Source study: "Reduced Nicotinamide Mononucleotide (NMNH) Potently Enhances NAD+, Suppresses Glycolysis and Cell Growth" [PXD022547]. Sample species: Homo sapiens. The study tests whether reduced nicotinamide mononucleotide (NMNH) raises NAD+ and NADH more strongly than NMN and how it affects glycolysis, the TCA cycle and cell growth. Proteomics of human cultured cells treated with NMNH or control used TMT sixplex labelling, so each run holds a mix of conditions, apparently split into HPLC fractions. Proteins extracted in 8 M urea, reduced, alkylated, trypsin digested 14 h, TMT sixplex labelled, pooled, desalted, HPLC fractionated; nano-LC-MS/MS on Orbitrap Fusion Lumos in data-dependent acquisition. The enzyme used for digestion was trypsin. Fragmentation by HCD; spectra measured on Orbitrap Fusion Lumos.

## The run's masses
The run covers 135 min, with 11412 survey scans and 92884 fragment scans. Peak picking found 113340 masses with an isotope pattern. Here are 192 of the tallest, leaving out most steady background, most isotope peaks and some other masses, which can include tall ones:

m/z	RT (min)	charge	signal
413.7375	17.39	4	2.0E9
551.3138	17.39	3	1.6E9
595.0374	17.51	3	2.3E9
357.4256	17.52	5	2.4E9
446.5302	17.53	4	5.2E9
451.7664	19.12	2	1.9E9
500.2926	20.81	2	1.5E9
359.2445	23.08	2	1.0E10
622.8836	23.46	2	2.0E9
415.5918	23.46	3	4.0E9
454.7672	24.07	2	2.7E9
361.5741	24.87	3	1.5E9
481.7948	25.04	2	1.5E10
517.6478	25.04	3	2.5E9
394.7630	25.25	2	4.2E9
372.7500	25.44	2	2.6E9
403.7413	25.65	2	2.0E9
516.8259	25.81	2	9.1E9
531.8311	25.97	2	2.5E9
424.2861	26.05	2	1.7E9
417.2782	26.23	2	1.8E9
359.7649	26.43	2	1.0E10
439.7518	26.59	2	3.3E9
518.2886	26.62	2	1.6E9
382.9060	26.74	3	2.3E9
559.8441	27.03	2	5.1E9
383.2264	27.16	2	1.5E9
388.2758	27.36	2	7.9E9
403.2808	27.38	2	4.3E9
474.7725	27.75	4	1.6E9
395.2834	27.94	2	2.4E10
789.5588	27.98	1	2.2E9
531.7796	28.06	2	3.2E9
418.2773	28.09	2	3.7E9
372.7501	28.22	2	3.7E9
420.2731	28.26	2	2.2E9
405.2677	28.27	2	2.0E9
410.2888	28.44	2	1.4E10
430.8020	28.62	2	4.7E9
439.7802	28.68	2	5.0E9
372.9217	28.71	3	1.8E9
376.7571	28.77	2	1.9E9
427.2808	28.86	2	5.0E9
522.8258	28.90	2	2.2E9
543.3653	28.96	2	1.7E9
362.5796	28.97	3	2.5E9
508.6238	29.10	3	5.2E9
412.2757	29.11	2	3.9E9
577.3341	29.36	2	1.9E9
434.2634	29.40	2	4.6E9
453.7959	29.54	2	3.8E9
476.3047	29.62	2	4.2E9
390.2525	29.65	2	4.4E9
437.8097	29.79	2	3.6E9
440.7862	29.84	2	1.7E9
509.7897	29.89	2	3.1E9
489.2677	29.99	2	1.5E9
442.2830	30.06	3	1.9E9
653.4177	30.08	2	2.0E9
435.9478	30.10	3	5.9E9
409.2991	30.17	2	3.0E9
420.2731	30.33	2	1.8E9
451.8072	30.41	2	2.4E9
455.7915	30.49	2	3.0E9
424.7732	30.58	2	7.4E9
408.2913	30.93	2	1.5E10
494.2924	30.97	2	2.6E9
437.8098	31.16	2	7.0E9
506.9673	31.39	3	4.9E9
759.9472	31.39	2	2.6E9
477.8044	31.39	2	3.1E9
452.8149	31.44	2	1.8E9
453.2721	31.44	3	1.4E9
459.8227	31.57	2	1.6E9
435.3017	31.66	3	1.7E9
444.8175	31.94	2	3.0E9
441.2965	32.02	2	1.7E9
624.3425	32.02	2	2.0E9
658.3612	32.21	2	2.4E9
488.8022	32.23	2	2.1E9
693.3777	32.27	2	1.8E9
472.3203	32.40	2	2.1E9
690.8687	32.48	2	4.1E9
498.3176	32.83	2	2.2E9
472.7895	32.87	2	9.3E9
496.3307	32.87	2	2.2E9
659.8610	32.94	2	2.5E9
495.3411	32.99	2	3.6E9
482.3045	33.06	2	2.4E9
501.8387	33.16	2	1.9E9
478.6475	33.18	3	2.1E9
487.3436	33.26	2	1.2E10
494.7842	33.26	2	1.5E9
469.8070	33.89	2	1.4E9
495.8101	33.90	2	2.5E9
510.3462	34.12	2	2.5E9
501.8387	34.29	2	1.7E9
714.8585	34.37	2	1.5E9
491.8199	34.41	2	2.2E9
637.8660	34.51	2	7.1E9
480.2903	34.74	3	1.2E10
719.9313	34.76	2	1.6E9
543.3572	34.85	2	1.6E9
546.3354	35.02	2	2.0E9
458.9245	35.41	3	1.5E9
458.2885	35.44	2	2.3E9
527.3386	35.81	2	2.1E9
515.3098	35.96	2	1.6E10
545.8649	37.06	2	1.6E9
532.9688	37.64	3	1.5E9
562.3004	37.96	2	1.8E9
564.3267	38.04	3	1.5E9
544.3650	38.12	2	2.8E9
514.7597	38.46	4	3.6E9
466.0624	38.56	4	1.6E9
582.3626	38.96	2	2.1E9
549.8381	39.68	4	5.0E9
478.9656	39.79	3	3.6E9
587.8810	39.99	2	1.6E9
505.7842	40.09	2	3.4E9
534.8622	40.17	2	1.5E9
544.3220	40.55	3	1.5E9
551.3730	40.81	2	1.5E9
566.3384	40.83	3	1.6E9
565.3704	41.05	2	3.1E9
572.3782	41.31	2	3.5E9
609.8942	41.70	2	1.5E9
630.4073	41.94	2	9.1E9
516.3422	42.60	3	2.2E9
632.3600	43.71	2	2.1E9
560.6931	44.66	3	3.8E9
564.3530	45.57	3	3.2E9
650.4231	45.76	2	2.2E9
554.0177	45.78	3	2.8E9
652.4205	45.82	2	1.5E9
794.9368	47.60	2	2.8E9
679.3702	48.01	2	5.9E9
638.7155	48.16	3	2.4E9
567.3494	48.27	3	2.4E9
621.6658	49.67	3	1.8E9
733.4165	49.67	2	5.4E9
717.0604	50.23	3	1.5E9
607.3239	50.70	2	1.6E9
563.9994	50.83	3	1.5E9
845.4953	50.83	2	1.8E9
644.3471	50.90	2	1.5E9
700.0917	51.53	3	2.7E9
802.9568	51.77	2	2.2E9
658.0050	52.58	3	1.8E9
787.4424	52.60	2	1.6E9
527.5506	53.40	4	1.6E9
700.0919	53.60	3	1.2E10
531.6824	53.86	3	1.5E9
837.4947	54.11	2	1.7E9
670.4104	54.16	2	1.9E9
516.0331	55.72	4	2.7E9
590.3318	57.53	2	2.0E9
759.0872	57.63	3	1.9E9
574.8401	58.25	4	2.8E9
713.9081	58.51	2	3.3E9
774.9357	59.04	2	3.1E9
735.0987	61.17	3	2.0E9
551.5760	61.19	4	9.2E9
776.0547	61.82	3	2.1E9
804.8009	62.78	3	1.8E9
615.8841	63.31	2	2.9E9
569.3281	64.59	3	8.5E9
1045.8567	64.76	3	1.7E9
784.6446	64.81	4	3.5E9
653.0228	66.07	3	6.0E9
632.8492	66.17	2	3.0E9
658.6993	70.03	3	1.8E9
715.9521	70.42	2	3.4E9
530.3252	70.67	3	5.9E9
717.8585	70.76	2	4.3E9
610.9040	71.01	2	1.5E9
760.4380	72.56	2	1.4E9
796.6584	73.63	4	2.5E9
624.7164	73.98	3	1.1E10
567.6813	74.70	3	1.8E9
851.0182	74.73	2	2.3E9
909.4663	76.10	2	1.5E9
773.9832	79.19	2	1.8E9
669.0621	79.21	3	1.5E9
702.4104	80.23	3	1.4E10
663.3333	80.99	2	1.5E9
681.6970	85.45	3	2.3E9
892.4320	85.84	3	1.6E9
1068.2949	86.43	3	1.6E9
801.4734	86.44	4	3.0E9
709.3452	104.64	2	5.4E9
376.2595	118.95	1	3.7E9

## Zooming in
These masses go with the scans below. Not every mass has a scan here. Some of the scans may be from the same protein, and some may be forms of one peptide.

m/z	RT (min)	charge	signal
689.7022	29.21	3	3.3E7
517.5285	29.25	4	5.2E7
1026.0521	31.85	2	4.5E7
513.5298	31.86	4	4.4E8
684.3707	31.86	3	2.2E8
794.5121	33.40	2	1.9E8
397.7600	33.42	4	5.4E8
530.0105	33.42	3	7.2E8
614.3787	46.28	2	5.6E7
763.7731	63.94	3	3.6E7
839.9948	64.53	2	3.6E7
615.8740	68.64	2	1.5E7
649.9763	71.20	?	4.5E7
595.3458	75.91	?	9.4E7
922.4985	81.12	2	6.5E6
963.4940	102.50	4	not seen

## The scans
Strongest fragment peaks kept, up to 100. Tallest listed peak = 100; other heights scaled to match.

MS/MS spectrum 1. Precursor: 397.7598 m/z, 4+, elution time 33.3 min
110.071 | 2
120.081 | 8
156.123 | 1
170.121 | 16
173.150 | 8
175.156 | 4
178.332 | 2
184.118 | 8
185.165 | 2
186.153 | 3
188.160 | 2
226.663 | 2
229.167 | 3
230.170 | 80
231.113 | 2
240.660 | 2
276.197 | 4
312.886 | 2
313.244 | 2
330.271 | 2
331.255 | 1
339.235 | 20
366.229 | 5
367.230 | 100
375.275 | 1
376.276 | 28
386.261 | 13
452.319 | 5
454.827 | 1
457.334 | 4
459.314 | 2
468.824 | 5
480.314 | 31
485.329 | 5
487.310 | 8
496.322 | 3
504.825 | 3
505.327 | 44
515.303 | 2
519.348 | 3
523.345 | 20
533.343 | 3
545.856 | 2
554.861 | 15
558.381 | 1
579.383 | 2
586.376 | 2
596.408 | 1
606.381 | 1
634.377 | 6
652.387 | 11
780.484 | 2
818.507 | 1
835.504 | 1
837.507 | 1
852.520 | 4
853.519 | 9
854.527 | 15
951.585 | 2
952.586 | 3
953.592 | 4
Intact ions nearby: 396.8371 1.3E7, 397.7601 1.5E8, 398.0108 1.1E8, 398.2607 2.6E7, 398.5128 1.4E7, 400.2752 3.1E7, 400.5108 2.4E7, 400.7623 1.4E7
Possible sequences:
1. (+229.16)-HIVK(+229.16)EFK(+229.16) (prob. 99%)
Source protein: Stress-70 protein, mitochondrial (HSPA9, P38646)
Interpreted peaks: Imm-H 110.071; Imm-F 120.081; b1++ 184.118; whole tag 230.170; b2++ 240.660; b4+++ 312.886; a1+ 339.235; b1+ 367.230; y1+ 376.276; a2+ 452.319; VK(+229.16) internal 457.334; K(+229.16)E-CO internal 459.314; b4++ 468.824; b2+ 480.314; K(+229.16)E internal 487.310; y4-H2O++ 496.322; y4++ 505.327; y2+ 523.345; b5++ 533.343; y5-H2O++ 545.856; y5++ 554.861; b3+ 579.383; VK(+229.16)E internal 586.376; y3-H2O+ 634.377; y3+ 652.387

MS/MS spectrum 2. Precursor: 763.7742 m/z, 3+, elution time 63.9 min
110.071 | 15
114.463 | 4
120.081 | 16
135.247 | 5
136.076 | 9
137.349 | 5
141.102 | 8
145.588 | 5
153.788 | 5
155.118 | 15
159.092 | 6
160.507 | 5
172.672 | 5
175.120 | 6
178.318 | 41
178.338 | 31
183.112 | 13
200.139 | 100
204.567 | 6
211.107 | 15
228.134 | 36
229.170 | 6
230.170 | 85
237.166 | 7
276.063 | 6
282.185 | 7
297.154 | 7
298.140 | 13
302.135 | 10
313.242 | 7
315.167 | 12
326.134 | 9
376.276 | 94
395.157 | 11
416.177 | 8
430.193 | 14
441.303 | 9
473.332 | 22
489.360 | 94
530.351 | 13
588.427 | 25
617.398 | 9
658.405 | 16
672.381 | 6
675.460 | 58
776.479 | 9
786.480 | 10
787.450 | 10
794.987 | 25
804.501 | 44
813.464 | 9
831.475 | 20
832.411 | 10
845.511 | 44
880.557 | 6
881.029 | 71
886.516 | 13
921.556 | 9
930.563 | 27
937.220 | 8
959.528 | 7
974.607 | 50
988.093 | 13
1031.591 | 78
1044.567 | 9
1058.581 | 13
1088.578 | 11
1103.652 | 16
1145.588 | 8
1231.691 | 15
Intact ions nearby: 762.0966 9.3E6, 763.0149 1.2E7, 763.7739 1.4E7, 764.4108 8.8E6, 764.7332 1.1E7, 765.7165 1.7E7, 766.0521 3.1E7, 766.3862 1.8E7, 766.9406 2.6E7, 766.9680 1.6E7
Possible sequences:
1. NLSDVATK(+229.16)QEGLESVLK(+229.16) (prob. 99%)
Source protein: Junction plakoglobin (JUP, P14923)
Interpreted peaks: a2+ 200.139; b2-NH3+ 211.107; b2+ 228.134; whole tag 230.170; b3-H2O+ 297.154; b3-NH3+ 298.140; SDV internal 302.135; b3+ 315.167; y1+ 376.276; b4+ 430.193; y2+ 489.360; ATK(+229.16) internal 530.351; y3+ 588.427; ATK(+229.16)Q internal 658.405; y4+ 675.460; y10++ 794.987; y5+ 804.501; y11++ 845.511; y12++ 881.029; y13-H2O++ 921.556; y13++ 930.563; y7+ 974.607; y15++ 1031.591; y8+ 1103.652

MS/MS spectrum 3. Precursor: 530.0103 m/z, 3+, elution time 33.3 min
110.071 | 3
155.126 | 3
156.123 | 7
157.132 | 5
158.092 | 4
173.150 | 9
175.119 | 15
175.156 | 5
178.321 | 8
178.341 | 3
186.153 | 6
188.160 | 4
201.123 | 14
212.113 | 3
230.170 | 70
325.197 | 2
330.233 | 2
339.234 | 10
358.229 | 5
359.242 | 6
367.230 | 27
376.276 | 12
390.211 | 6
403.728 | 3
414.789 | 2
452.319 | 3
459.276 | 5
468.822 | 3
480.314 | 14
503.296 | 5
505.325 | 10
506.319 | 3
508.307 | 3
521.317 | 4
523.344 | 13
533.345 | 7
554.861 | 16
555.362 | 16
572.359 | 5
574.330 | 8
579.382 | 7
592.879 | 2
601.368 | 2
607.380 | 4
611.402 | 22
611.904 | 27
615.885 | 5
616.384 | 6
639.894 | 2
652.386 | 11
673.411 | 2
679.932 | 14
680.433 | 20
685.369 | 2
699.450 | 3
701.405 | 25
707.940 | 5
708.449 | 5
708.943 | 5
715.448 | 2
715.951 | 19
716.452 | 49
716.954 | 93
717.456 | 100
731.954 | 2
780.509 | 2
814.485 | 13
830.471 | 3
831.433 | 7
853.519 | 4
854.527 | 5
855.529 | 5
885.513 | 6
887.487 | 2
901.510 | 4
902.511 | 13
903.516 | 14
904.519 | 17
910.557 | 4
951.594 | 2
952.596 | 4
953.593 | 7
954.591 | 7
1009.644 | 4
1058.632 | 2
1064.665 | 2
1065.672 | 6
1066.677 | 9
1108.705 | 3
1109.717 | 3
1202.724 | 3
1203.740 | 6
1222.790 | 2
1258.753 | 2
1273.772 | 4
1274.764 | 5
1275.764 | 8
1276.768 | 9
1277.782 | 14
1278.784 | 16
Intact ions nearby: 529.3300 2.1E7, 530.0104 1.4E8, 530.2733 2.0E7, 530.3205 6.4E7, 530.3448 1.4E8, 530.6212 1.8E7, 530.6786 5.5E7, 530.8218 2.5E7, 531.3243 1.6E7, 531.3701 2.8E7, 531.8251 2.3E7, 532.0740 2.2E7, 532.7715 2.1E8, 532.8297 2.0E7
The same neutral mass as scan 1, at another charge and at about the same time. Recurring here: scan 1's b3+, b4++, b5++, y1+, y2+, y3+, y4++ and y5++.
Possible sequences:
1. (+229.16)-HIVK(+229.16)EFK(+229.16) (prob. 99%)
Source protein: Stress-70 protein, mitochondrial (HSPA9, P38646)
Interpreted peaks: Imm-H 110.071; whole tag 230.170; a1+ 339.234; b1+ 367.230; y1+ 376.276; a2+ 452.319; b4++ 468.822; b2+ 480.314; y4++ 505.325; y2-NH3+ 506.319; y2+ 523.344; b5++ 533.345; y5++ 554.861; y5++ iso1 555.362; b3+ 579.382; y6++ 611.402; y6++ iso1 611.904; y3+ 652.386; y4+ 1009.644; y5+ 1108.705; y5+ iso1 1109.717
Probably mixed in: (+229.16)-QTLELAR/2 at m/z 530.32, with y1+ 175.119; y3+ 359.242; b2+ 459.276; b3+ 572.359; y5+ 601.368; b4+ 701.405; b5+ 814.485

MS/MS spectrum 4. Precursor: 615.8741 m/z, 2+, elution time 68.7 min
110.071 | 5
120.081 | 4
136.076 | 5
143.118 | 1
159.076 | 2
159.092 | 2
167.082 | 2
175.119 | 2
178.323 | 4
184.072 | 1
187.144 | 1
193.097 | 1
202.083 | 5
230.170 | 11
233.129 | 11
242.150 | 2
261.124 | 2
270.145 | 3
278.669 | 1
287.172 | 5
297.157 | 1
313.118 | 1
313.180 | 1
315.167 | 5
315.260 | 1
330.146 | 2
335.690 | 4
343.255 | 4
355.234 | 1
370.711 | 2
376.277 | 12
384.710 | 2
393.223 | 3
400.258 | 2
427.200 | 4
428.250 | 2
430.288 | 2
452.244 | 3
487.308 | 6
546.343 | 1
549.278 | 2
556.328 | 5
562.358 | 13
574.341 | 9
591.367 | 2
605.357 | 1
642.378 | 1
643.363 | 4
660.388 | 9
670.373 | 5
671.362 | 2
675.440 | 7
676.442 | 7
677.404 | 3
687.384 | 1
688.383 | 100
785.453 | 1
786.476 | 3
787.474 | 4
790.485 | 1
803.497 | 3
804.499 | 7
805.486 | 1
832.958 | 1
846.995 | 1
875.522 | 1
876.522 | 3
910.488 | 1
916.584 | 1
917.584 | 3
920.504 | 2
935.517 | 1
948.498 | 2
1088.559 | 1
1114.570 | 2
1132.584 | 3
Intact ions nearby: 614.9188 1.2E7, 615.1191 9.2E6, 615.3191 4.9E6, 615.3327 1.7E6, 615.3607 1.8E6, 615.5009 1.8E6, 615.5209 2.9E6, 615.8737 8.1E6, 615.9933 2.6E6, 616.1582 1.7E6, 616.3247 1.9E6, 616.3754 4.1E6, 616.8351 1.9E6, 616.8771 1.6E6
Possible sequences:
1. SGGLLQLWK(+229.16) (prob. 99%)
Source protein: Pleckstrin homology-like domain family A member 3 (PHLDA3, Q9Y5J5)
Interpreted peaks: Imm-W 159.092; b3-H2O+ 184.072; b3+ 202.083; whole tag 230.170; a4+ 287.172; b4-H2O+ 297.157; b4+ 315.167; y1+ 376.277; a5+ 400.258; b5+ 428.250; y2+ 562.358; y3+ 675.440; y4-NH3+ 786.476; y4+ 803.497; y5+ 916.584

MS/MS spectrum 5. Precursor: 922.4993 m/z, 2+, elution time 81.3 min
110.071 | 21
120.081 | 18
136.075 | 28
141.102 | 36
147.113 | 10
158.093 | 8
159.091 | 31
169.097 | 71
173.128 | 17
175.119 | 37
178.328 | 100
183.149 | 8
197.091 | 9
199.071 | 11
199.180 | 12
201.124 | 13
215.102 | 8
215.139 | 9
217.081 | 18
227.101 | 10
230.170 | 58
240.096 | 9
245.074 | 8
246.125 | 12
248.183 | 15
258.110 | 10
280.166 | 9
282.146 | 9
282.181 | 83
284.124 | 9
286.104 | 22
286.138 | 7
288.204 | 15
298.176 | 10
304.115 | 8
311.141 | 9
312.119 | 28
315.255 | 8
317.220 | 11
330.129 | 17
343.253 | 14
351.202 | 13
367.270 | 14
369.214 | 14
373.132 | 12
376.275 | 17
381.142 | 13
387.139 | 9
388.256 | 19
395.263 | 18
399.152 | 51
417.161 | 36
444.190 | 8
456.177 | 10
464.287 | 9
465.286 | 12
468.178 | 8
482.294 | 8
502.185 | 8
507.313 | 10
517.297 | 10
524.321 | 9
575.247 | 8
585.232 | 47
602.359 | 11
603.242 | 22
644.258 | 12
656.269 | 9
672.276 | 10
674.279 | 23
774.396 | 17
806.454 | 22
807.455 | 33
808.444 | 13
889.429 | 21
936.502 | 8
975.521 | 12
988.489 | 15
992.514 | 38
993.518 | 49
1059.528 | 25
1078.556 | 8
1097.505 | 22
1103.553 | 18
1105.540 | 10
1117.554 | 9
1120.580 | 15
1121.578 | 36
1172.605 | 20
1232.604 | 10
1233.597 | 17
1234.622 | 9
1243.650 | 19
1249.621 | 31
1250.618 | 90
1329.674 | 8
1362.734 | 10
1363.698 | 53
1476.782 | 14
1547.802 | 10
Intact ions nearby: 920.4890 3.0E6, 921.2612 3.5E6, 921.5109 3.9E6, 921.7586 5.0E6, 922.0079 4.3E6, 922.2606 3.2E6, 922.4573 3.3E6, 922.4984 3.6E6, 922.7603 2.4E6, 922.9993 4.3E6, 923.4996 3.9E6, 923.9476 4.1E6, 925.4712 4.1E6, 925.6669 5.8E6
Possible sequences:
1. SLPALIEQGEGFSQVLR (prob. 99%)
Source protein: Kinetochore-associated protein NSL1 homolog (NSL1, Q96IY1)
Interpreted peaks: Imm-F 120.081; y1-NH3+ 158.093; a2+ 173.128; y1+ 175.119; b2+ 201.124; b3-H2O+ 280.166; y2+ 288.204; b3+ 298.176; b4-H2O+ 351.202; b4+ 369.214; b5-H2O+ 464.287; b5+ 482.294; y5+ 602.359; y7+ 806.454; y9+ 992.514; b11-NH3+ 1078.556; y10-NH3+ 1103.553; y10+ 1120.580; y11-NH3+ 1232.604; y11+ 1249.621; b13+ 1329.674

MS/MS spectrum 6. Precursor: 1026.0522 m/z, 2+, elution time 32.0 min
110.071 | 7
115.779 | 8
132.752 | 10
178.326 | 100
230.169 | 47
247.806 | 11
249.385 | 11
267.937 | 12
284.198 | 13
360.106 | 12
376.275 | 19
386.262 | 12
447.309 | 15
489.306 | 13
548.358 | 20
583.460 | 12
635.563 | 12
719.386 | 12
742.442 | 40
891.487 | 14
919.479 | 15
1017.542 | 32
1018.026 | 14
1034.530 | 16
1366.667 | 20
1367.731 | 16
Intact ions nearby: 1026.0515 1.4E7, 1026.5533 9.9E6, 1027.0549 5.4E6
Possible sequences:
1. MK(+229.16)ETAENYLGHTAK(+229.16) (prob. 99%)
Source protein: Stress-70 protein, mitochondrial (HSPA9, P38646)
Interpreted peaks: Imm-H 110.071; whole tag 230.169; y1+ 376.275; y2+ 447.309; b2+ 489.306; y3+ 548.358; b4+ 719.386; y5+ 742.442; b6+ 919.479; p-NH3++ 1017.542; b10+ 1366.667

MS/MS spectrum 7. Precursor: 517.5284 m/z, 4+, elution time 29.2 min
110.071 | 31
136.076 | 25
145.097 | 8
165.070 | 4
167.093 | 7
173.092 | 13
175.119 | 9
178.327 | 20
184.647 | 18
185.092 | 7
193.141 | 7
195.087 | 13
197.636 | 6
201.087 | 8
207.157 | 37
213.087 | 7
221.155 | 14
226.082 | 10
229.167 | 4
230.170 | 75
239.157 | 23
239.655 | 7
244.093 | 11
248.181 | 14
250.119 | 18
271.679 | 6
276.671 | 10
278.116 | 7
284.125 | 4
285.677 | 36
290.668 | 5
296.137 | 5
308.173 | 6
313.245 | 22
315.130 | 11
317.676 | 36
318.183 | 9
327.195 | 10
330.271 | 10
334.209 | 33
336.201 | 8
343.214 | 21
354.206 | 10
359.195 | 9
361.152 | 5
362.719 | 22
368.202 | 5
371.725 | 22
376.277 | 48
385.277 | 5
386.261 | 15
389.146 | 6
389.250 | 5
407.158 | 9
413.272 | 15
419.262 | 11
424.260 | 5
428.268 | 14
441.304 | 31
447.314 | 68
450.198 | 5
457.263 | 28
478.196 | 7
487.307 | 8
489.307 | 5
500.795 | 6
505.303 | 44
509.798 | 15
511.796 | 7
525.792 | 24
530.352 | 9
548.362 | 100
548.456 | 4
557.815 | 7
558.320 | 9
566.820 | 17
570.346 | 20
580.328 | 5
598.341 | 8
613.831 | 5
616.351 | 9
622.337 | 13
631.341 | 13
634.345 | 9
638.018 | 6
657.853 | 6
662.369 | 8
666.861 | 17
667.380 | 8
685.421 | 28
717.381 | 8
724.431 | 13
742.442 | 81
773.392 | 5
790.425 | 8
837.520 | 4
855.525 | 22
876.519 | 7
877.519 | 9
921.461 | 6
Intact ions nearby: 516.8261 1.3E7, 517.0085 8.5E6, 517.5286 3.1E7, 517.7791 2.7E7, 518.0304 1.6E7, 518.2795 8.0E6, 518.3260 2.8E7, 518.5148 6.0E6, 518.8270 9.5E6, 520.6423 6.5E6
Against scan 6, this peptide measures about 15.99 Da heavier. Shared peaks include scan 6's y1+, y2+, y3+ and y5+. Moved by the same mass: scan 6's b2+ to 505.303.
Possible sequences:
1. M(+15.99)K(+229.16)ETAENYLGHTAK(+229.16) (prob. 99%)
Source protein: Stress-70 protein, mitochondrial (HSPA9, P38646)
Interpreted peaks: Imm-H 110.071; Imm-Y 136.076; TA-CO internal 145.097; GH-CO internal 167.093; TA internal 173.092; GH internal 195.087; AE internal 201.087; EN-H2O internal 226.082; whole tag 230.170; EN internal 244.093; NY-CO internal 250.119; NY internal 278.116; GHT internal 296.137; LGH internal 308.173; AEN internal 315.130; b3++ 317.676; y4-H2O++ 334.209; y4++ 343.214; b4-H2O++ 359.195; y5-H2O++ 362.719; b4++ 368.202; y5++ 371.725; y1+ 376.277; ENY-H2O internal 389.146; ENY internal 407.158; y6-H2O++ 419.262; y6++ 428.268; b2-CH4SO+ 441.304; y2+ 447.314; AENY internal 478.196; K(+229.16)E internal 487.307; y7-H2O++ 500.795; b2+ 505.303; y7++ 509.798; y3-H2O+ 530.352; y3+ 548.362; y8-H2O++ 557.815; y8-H2O++ iso1 558.320; y8++ 566.820; b3-CH4SO+ 570.346; y9-H2O++ 622.337; y9++ 631.341; b3+ 634.345; y10-H2O++ 657.853; y10++ 666.861; y4+ 685.421; y11++ 717.381; y5-H2O+ 724.431; y5+ 742.442; y12-NH3++ 773.392; y6-H2O+ 837.520; y6+ 855.525

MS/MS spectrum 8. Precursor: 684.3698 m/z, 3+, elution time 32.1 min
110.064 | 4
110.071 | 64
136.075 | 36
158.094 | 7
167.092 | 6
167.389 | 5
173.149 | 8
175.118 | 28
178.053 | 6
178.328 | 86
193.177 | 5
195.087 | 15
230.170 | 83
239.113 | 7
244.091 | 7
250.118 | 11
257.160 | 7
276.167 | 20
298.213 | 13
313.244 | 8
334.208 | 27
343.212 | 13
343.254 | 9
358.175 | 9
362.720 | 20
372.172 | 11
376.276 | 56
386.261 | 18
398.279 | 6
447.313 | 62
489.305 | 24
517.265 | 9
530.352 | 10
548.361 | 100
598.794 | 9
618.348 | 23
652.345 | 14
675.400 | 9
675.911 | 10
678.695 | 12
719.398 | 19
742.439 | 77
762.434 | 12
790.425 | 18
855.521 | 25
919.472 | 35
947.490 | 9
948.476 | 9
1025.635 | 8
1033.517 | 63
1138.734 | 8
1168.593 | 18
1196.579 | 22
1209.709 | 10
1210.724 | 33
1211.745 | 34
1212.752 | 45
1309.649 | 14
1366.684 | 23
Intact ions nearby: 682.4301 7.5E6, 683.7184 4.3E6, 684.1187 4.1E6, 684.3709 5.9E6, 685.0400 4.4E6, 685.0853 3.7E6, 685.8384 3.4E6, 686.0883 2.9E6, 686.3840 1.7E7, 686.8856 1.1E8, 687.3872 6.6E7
Same neutral mass as scan 6, at another charge and at about the same time. Shared peaks include scan 6's b2+, b4+, b6+, b10+, y1+, y2+, y3+ and y5+.
Possible sequences:
1. MK(+229.16)ETAENYLGHTAK(+229.16) (prob. 99%)
Source protein: Stress-70 protein, mitochondrial (HSPA9, P38646)
Interpreted peaks: Imm-H 110.071; Imm-Y 136.075; GH-CO internal 167.092; GH internal 195.087; whole tag 230.170; HT internal 239.113; EN internal 244.091; y4-H2O++ 334.208; y4++ 343.212; y5-H2O++ 362.720; y1+ 376.276; y2+ 447.313; b2+ 489.305; b7++ 517.265; y3-H2O+ 530.352; y3+ 548.361; b8++ 598.794; b3+ 618.348; p-NH3+++ 678.695; b4+ 719.398; y5+ 742.439; a5+ 762.434; b5+ 790.425; y6+ 855.521; b6+ 919.472; b7+ 1033.517; b8+ 1196.579; b10+ 1366.684

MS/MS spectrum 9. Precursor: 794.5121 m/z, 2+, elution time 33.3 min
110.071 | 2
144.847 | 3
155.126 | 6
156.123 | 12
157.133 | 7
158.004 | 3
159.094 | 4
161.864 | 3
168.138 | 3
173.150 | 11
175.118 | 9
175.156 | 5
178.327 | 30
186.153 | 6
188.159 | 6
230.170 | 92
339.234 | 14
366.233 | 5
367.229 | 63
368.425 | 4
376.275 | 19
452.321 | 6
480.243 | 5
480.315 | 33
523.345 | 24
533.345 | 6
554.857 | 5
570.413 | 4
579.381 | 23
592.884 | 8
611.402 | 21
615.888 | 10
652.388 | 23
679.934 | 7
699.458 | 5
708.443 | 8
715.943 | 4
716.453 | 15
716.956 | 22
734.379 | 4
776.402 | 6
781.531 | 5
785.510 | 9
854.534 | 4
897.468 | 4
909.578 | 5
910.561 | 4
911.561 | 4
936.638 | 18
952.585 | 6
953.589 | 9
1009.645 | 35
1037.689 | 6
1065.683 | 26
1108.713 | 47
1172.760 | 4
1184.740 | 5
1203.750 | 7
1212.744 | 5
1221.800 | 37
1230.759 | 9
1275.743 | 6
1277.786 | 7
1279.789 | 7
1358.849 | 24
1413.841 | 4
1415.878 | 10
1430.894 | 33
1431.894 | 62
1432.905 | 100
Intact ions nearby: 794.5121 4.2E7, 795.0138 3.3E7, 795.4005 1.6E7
Same neutral mass as scan 1, in a different charge state and at about the same time. The peaks in common include scan 1's b1+, b2+, b3+, b5++, y1+, y2+, y3+ and y5++.
Possible sequences:
1. (+229.16)-HIVK(+229.16)EFK(+229.16) (prob. 99%)
Source protein: Stress-70 protein, mitochondrial (HSPA9, P38646)
Interpreted peaks: Imm-H 110.071; whole tag 230.170; a1+ 339.234; b1+ 367.229; y1+ 376.275; a2+ 452.321; b2+ 480.315; y2+ 523.345; b5++ 533.345; y5++ 554.857; b3+ 579.381; y6++ 611.402; y3+ 652.388; IVK(+229.16)E internal 699.458; p-H2O++ 785.510; b4+ 936.638; y4+ 1009.645; a5+ 1037.689; b5+ 1065.683; y5+ 1108.713; b6+ 1212.744; y6+ 1221.800

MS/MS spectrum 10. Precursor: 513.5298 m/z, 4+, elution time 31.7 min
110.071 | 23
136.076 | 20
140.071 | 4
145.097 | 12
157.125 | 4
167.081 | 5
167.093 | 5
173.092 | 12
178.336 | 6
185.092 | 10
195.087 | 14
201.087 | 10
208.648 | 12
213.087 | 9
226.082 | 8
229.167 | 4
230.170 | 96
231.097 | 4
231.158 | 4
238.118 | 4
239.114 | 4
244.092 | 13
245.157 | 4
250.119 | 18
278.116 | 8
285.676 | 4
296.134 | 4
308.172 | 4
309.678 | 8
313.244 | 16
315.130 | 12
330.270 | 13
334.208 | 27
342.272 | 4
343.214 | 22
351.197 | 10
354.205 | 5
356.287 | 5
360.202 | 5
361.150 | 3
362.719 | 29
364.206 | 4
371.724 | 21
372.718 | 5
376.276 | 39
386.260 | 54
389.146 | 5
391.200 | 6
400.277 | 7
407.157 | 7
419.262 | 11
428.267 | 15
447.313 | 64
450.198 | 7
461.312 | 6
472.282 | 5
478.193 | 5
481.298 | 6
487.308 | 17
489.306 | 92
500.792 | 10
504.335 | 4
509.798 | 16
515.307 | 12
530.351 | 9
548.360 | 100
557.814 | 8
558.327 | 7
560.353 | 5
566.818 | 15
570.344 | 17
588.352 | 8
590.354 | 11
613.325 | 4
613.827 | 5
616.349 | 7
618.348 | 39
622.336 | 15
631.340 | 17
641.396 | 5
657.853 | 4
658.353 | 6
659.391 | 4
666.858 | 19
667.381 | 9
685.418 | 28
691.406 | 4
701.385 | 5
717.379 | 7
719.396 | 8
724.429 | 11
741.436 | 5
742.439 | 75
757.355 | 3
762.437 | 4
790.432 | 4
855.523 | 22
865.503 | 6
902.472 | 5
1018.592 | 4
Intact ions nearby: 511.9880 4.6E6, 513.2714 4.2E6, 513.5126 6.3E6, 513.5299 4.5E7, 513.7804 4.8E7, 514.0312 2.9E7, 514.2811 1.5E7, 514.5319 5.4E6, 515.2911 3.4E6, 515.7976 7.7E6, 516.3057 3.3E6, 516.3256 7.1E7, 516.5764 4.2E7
The same neutral mass as scan 6, at another charge and at about the same time. The peaks in common include scan 6's b2+, b4+, y1+, y2+, y3+ and y5+.
Possible sequences:
1. MK(+229.16)ETAENYLGHTAK(+229.16) (prob. 99%)
Source protein: Stress-70 protein, mitochondrial (HSPA9, P38646)
Interpreted peaks: Imm-H 110.071; Imm-Y 136.076; TA-CO internal 145.097; GH-CO internal 167.093; TA internal 173.092; GH internal 195.087; AE internal 201.087; ET-H2O internal 213.087; EN-H2O internal 226.082; whole tag 230.170; ET internal 231.097; HT internal 239.114; EN internal 244.092; b2++ 245.157; NY-CO internal 250.119; NY internal 278.116; GHT internal 296.134; LGH internal 308.172; b3++ 309.678; AEN internal 315.130; y4-H2O++ 334.208; y4++ 343.214; b4-H2O++ 351.197; b4++ 360.202; y5-H2O++ 362.719; y5++ 371.724; y1+ 376.276; ENY-H2O internal 389.146; NYL internal 391.200; ENY internal 407.157; y6-H2O++ 419.262; y6++ 428.267; y2+ 447.313; a2+ 461.312; b2-NH3+ 472.282; AENY internal 478.193; K(+229.16)E internal 487.308; b2+ 489.306; y7-H2O++ 500.792; y7++ 509.798; y3-H2O+ 530.351; y3+ 548.360; y8-H2O++ 557.814; y8++ 566.818; K(+229.16)ET-H2O internal 570.344; K(+229.16)ET internal 588.352; a3+ 590.354; b3+ 618.348; y9-H2O++ 622.336; y9++ 631.340; y10-H2O++ 657.853; y10-H2O++ iso1 658.353; K(+229.16)ETA internal 659.391; y10++ 666.858; y4+ 685.418; b4-H2O+ 701.385; y11++ 717.379; b4+ 719.396; y5-H2O+ 724.429; y5+ 742.439; a5+ 762.437; b5+ 790.432; y6+ 855.523; y7+ 1018.592

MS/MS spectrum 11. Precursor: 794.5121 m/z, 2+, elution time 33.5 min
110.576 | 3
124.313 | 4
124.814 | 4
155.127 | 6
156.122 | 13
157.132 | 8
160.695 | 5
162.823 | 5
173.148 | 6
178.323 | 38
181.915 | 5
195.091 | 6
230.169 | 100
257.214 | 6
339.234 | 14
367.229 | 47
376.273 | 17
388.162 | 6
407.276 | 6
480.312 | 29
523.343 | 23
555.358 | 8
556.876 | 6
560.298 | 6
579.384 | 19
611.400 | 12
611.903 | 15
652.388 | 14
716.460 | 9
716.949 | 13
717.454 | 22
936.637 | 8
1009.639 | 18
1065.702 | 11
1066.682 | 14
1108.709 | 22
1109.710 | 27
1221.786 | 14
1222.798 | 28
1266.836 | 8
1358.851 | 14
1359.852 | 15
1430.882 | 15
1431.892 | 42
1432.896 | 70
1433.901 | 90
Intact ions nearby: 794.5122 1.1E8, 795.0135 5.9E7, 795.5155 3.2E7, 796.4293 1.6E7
Same precursor as scan 9 and at about the same time. The peaks in common include scan 9's b4+, y1+, y2+, y3+, y4+, y5+, y6+ and y6++.
Possible sequences:
1. (+229.16)-HIVK(+229.16)EFK(+229.16) (prob. 99%)
Source protein: Stress-70 protein, mitochondrial (HSPA9, P38646)
Interpreted peaks: whole tag 230.169; a1+ 339.234; b1+ 367.229; y1+ 376.273; b2+ 480.312; y2+ 523.343; b3+ 579.384; y6++ 611.400; y6++ iso1 611.903; y3+ 652.388; b4+ 936.637; y4+ 1009.639; y5+ 1108.709; y5+ iso1 1109.710; y6+ 1221.786

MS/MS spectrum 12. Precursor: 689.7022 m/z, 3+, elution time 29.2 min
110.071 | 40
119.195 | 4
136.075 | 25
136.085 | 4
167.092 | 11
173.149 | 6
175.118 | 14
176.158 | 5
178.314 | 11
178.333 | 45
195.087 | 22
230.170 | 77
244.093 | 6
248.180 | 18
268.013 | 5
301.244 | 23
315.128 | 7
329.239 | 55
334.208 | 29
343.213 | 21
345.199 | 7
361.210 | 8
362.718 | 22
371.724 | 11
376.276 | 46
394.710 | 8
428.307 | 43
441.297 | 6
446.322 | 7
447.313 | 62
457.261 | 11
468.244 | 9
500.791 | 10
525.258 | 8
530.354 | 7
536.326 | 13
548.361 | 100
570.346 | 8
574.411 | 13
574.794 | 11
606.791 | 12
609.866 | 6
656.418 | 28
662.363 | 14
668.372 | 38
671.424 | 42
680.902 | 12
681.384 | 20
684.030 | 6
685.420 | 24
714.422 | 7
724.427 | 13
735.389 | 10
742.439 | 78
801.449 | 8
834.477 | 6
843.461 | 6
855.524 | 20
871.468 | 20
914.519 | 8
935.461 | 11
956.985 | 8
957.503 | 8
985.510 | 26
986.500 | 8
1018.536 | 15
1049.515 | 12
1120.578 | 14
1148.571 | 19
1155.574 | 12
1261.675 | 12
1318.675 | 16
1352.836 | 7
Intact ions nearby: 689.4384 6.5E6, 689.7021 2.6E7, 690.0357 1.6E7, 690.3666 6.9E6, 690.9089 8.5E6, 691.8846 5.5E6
Same neutral mass as scan 7, at another charge and at about the same time. Shared peaks include that scan's y1+, y2+, y3+, y4+, y4++, y5+, y5++ and y6+.
Possible sequences:
1. M(+15.99)K(+229.16)ETAENYLGHTAK(+229.16) (prob. 99%)
Source protein: Stress-70 protein, mitochondrial (HSPA9, P38646)
Interpreted peaks: Imm-H 110.071; Imm-Y 136.075; GH-CO internal 167.092; GH internal 195.087; whole tag 230.170; EN internal 244.093; AEN internal 315.128; y4-H2O++ 334.208; y4++ 343.213; y5-H2O++ 362.718; y5++ 371.724; y1+ 376.276; b5-H2O++ 394.710; y2+ 447.313; b6++ 468.244; y7-H2O++ 500.791; b7++ 525.258; y3-H2O+ 530.354; y3+ 548.361; b3-CH4SO+ 570.346; b8++ 606.791; p-CH4SO+++ 668.372; p-NH3+++ 684.030; y4+ 685.420; y5-H2O+ 724.427; b4+ 735.389; y5+ 742.439; y6+ 855.524; b6-CH4SO+ 871.468; b7-CH4SO+ 985.510; b7+ 1049.515; b8-CH4SO+ 1148.571; y9+ 1261.675; b10-CH4SO+ 1318.675

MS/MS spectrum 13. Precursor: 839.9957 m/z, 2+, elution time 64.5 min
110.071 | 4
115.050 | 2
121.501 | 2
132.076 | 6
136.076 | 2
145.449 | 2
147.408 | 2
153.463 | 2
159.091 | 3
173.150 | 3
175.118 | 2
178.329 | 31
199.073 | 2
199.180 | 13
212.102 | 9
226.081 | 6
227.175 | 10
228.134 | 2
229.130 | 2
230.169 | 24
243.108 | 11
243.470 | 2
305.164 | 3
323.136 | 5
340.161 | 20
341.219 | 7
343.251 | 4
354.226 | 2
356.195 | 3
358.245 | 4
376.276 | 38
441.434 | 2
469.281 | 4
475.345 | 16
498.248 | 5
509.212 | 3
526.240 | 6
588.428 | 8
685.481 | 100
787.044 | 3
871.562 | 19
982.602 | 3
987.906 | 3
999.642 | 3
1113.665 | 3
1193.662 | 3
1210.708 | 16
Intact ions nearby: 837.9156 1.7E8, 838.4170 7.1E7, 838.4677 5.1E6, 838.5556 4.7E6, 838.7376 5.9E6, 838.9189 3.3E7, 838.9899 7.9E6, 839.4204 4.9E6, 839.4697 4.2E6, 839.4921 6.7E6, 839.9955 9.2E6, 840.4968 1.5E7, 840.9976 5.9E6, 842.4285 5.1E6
Possible sequences:
1. LLNQPNQWPLVK(+229.16) (prob. 99%)
Source protein: Junction plakoglobin (JUP, P14923)
Interpreted peaks: Imm-W 159.091; a2+ 199.180; PN internal 212.102; b2+ 227.175; LN internal 228.134; whole tag 230.169; NQ internal 243.108; NQP internal 340.161; b3+ 341.219; LNQ internal 356.195; y1+ 376.276; b4+ 469.281; y2+ 475.345; PNQW internal 526.240; y3+ 588.428; y4+ 685.481; y5+ 871.562; y6-NH3+ 982.602; y7+ 1113.665; y8+ 1210.708

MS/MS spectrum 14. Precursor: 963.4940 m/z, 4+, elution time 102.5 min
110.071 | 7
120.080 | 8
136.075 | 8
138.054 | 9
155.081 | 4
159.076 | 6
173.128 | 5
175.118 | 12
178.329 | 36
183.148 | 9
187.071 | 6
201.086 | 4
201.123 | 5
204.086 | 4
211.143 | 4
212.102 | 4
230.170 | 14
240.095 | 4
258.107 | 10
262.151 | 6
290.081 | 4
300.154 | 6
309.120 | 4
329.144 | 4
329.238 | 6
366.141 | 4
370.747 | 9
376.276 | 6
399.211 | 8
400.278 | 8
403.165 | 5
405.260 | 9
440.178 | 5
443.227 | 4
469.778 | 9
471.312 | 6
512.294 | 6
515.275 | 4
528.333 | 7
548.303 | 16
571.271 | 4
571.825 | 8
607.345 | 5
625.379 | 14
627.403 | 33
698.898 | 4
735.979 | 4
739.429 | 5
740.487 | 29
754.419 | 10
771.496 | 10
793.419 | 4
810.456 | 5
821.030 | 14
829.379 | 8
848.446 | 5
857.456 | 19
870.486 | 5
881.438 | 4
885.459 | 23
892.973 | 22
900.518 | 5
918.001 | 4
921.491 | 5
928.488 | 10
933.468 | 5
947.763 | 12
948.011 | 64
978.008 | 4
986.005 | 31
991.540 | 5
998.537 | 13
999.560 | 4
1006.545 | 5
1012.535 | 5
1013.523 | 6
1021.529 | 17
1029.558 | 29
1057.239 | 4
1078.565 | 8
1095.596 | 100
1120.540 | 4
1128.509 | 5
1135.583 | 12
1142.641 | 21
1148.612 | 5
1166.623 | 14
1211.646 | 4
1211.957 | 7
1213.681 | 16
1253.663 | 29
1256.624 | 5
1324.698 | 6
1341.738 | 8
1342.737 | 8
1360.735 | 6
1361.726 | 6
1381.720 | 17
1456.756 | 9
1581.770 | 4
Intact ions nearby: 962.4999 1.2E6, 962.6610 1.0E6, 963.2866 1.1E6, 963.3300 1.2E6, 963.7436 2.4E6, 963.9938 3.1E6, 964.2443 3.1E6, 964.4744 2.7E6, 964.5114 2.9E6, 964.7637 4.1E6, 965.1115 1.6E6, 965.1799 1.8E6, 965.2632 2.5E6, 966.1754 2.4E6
Possible sequences:
1. VAAGVLC(+57.02)ELAQDK(+229.16)EAADAIDAEGASAPLMELLHSR (prob. 99%)
Source protein: Junction plakoglobin (JUP, P14923)
Interpreted peaks: Imm-H 110.071; AS internal 159.076; y1+ 175.118; PL-CO internal 183.148; AD internal 187.071; EA internal 201.086; PL internal 211.143; whole tag 230.170; AAD internal 258.107; y2+ 262.151; C(+57.02)E internal 290.081; DAI internal 300.154; AADA internal 329.144; y3+ 399.211; LC(+57.02)E internal 403.165; y7++ 443.227; y4+ 512.294; y9++ 548.303; y5+ 625.379; y6+ 754.419; b14-H2O++ 848.446; b14++ 857.456; y7+ 885.459; b15++ 892.973; b16++ 928.488; b17++ 986.005; y8+ 998.537; b18++ 1021.529; y9-NH3+ 1078.565; y9+ 1095.596; b20++ 1135.583; y10-H2O+ 1148.612; y10+ 1166.623; y11+ 1253.663; y12+ 1324.698; y13+ 1381.720

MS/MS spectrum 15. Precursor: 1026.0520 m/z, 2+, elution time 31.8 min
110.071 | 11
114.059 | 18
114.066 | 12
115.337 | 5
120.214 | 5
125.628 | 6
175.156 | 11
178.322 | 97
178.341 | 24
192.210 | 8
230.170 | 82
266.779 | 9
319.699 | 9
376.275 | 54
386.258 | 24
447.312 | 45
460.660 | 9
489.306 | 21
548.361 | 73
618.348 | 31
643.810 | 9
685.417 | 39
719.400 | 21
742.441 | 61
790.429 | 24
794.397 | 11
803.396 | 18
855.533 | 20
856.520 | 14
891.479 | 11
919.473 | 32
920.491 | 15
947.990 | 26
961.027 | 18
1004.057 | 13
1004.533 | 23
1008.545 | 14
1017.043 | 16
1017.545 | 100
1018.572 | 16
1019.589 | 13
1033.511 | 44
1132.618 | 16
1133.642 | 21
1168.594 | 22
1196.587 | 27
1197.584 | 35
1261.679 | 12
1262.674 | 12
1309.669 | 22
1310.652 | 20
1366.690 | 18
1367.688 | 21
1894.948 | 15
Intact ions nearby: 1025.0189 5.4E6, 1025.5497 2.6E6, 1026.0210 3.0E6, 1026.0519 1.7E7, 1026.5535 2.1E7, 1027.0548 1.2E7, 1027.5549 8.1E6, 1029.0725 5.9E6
Same precursor as scan 6 and at about the same time. Shared peaks include scan 6's b2+, b4+, b6+, b10+, y1+, y2+, y3+ and y5+.
Possible sequences:
1. MK(+229.16)ETAENYLGHTAK(+229.16) (prob. 99%)
Source protein: Stress-70 protein, mitochondrial (HSPA9, P38646)
Interpreted peaks: Imm-H 110.071; whole tag 230.170; y1+ 376.275; y2+ 447.312; b2+ 489.306; y3+ 548.361; b3+ 618.348; y4+ 685.417; b4+ 719.400; y5+ 742.441; b5+ 790.429; b12-NH3++ 794.397; y6+ 855.533; a6+ 891.479; b6+ 919.473; p-H2O++ 1017.043; p-NH3++ 1017.545; y7+ 1018.572; b7+ 1033.511; y8+ 1132.618; a8+ 1168.594; b8+ 1196.587; b8+ iso1 1197.584; y9+ 1261.679; y9+ iso1 1262.674; b9+ 1309.669; b10+ 1366.690; b10+ iso1 1367.688

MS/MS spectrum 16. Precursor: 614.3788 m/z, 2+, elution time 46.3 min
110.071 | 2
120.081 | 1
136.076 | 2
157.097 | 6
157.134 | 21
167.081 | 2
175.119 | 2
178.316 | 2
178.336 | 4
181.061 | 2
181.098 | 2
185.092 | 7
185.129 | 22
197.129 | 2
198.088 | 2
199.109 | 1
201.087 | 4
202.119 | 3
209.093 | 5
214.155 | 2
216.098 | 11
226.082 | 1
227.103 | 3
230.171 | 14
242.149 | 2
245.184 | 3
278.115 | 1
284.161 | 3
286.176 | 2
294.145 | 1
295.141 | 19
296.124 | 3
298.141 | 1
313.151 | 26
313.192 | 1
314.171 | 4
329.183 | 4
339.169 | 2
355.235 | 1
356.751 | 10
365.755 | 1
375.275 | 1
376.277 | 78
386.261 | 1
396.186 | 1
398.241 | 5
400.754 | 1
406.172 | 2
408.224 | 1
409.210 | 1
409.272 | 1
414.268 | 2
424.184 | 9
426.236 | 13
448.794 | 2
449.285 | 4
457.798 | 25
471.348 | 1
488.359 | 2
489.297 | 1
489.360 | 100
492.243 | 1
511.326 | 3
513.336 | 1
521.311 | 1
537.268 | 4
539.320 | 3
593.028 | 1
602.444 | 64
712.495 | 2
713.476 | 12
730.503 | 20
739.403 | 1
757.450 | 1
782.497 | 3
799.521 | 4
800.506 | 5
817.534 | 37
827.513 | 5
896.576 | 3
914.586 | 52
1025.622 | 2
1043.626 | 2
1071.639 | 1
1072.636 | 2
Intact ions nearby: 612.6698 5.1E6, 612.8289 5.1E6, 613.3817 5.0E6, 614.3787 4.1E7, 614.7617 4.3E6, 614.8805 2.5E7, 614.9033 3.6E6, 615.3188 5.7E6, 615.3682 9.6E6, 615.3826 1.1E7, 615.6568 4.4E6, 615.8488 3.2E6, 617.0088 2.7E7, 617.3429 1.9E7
Possible sequences:
1. LAEPSQLLK(+229.16) (prob. 99%)
Source protein: Junction plakoglobin (JUP, P14923)
Interpreted peaks: PS-CO internal 157.097; a2+ 157.134; PS-H2O internal 167.081; PS internal 185.092; b2+ 185.129; SQ-H2O internal 198.088; EP-CO internal 199.109; AE internal 201.087; EP-H2O internal 209.093; QL-CO internal 214.155; SQ internal 216.098; EP internal 227.103; whole tag 230.171; QL internal 242.149; a3+ 286.176; PSQ-H2O internal 295.141; AEP internal 298.141; PSQ internal 313.151; b3+ 314.171; SQL internal 329.183; QLL internal 355.235; y4++ 365.755; y1+ 376.277; y5-NH3++ 400.754; y5++ 409.272; PSQL internal 426.236; y6-H2O++ 448.794; y6-NH3++ 449.285; y6++ 457.798; y2-H2O+ 471.348; y2+ 489.360; PSQLL internal 539.320; y3+ 602.444; y4-H2O+ 712.495; y4-NH3+ 713.476; y4+ 730.503; b7+ 739.403; y5-H2O+ 799.521; y5-NH3+ 800.506; y5+ 817.534; y6-H2O+ 896.576; y6+ 914.586; y7-H2O+ 1025.622; y7+ 1043.626

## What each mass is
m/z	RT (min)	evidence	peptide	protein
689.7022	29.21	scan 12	M(+15.99)K(+229.16)ETAENYLGHTAK(+229.16)	HSPA9
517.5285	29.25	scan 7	M(+15.99)K(+229.16)ETAENYLGHTAK(+229.16)	HSPA9
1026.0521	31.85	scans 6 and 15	MK(+229.16)ETAENYLGHTAK(+229.16)	HSPA9
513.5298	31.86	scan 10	MK(+229.16)ETAENYLGHTAK(+229.16)	HSPA9
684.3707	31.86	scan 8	MK(+229.16)ETAENYLGHTAK(+229.16)	HSPA9
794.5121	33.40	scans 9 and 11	(+229.16)-HIVK(+229.16)EFK(+229.16)	HSPA9
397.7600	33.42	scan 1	(+229.16)-HIVK(+229.16)EFK(+229.16)	HSPA9
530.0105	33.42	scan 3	(+229.16)-HIVK(+229.16)EFK(+229.16)	HSPA9
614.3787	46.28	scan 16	LAEPSQLLK(+229.16)	JUP
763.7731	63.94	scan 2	NLSDVATK(+229.16)QEGLESVLK(+229.16)	JUP
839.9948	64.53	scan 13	LLNQPNQWPLVK(+229.16)	JUP
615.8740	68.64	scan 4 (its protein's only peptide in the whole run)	SGGLLQLWK(+229.16)	PHLDA3 (rests on one peptide)
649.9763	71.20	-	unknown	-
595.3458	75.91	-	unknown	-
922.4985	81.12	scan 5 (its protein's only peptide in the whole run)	SLPALIEQGEGFSQVLR	NSL1 (rests on one peptide)
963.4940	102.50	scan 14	VAAGVLC(+57.02)ELAQDK(+229.16)EAADAIDAEGASAPLMELLHSR	JUP

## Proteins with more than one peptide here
- Scans 1, 3, 6, 7, 8, 9, 10, 11, 12 and 15: 2 peptides of Stress-70 protein, mitochondrial (HSPA9, P38646). These scans cover residues 174-187 and 285-291 of its 679 residues.
- Scans 2, 13, 14 and 16: 4 peptides of Junction plakoglobin (JUP, P14923). These scans cover residues 116-124, 378-394, 488-499 and 603-637 of its 745 residues.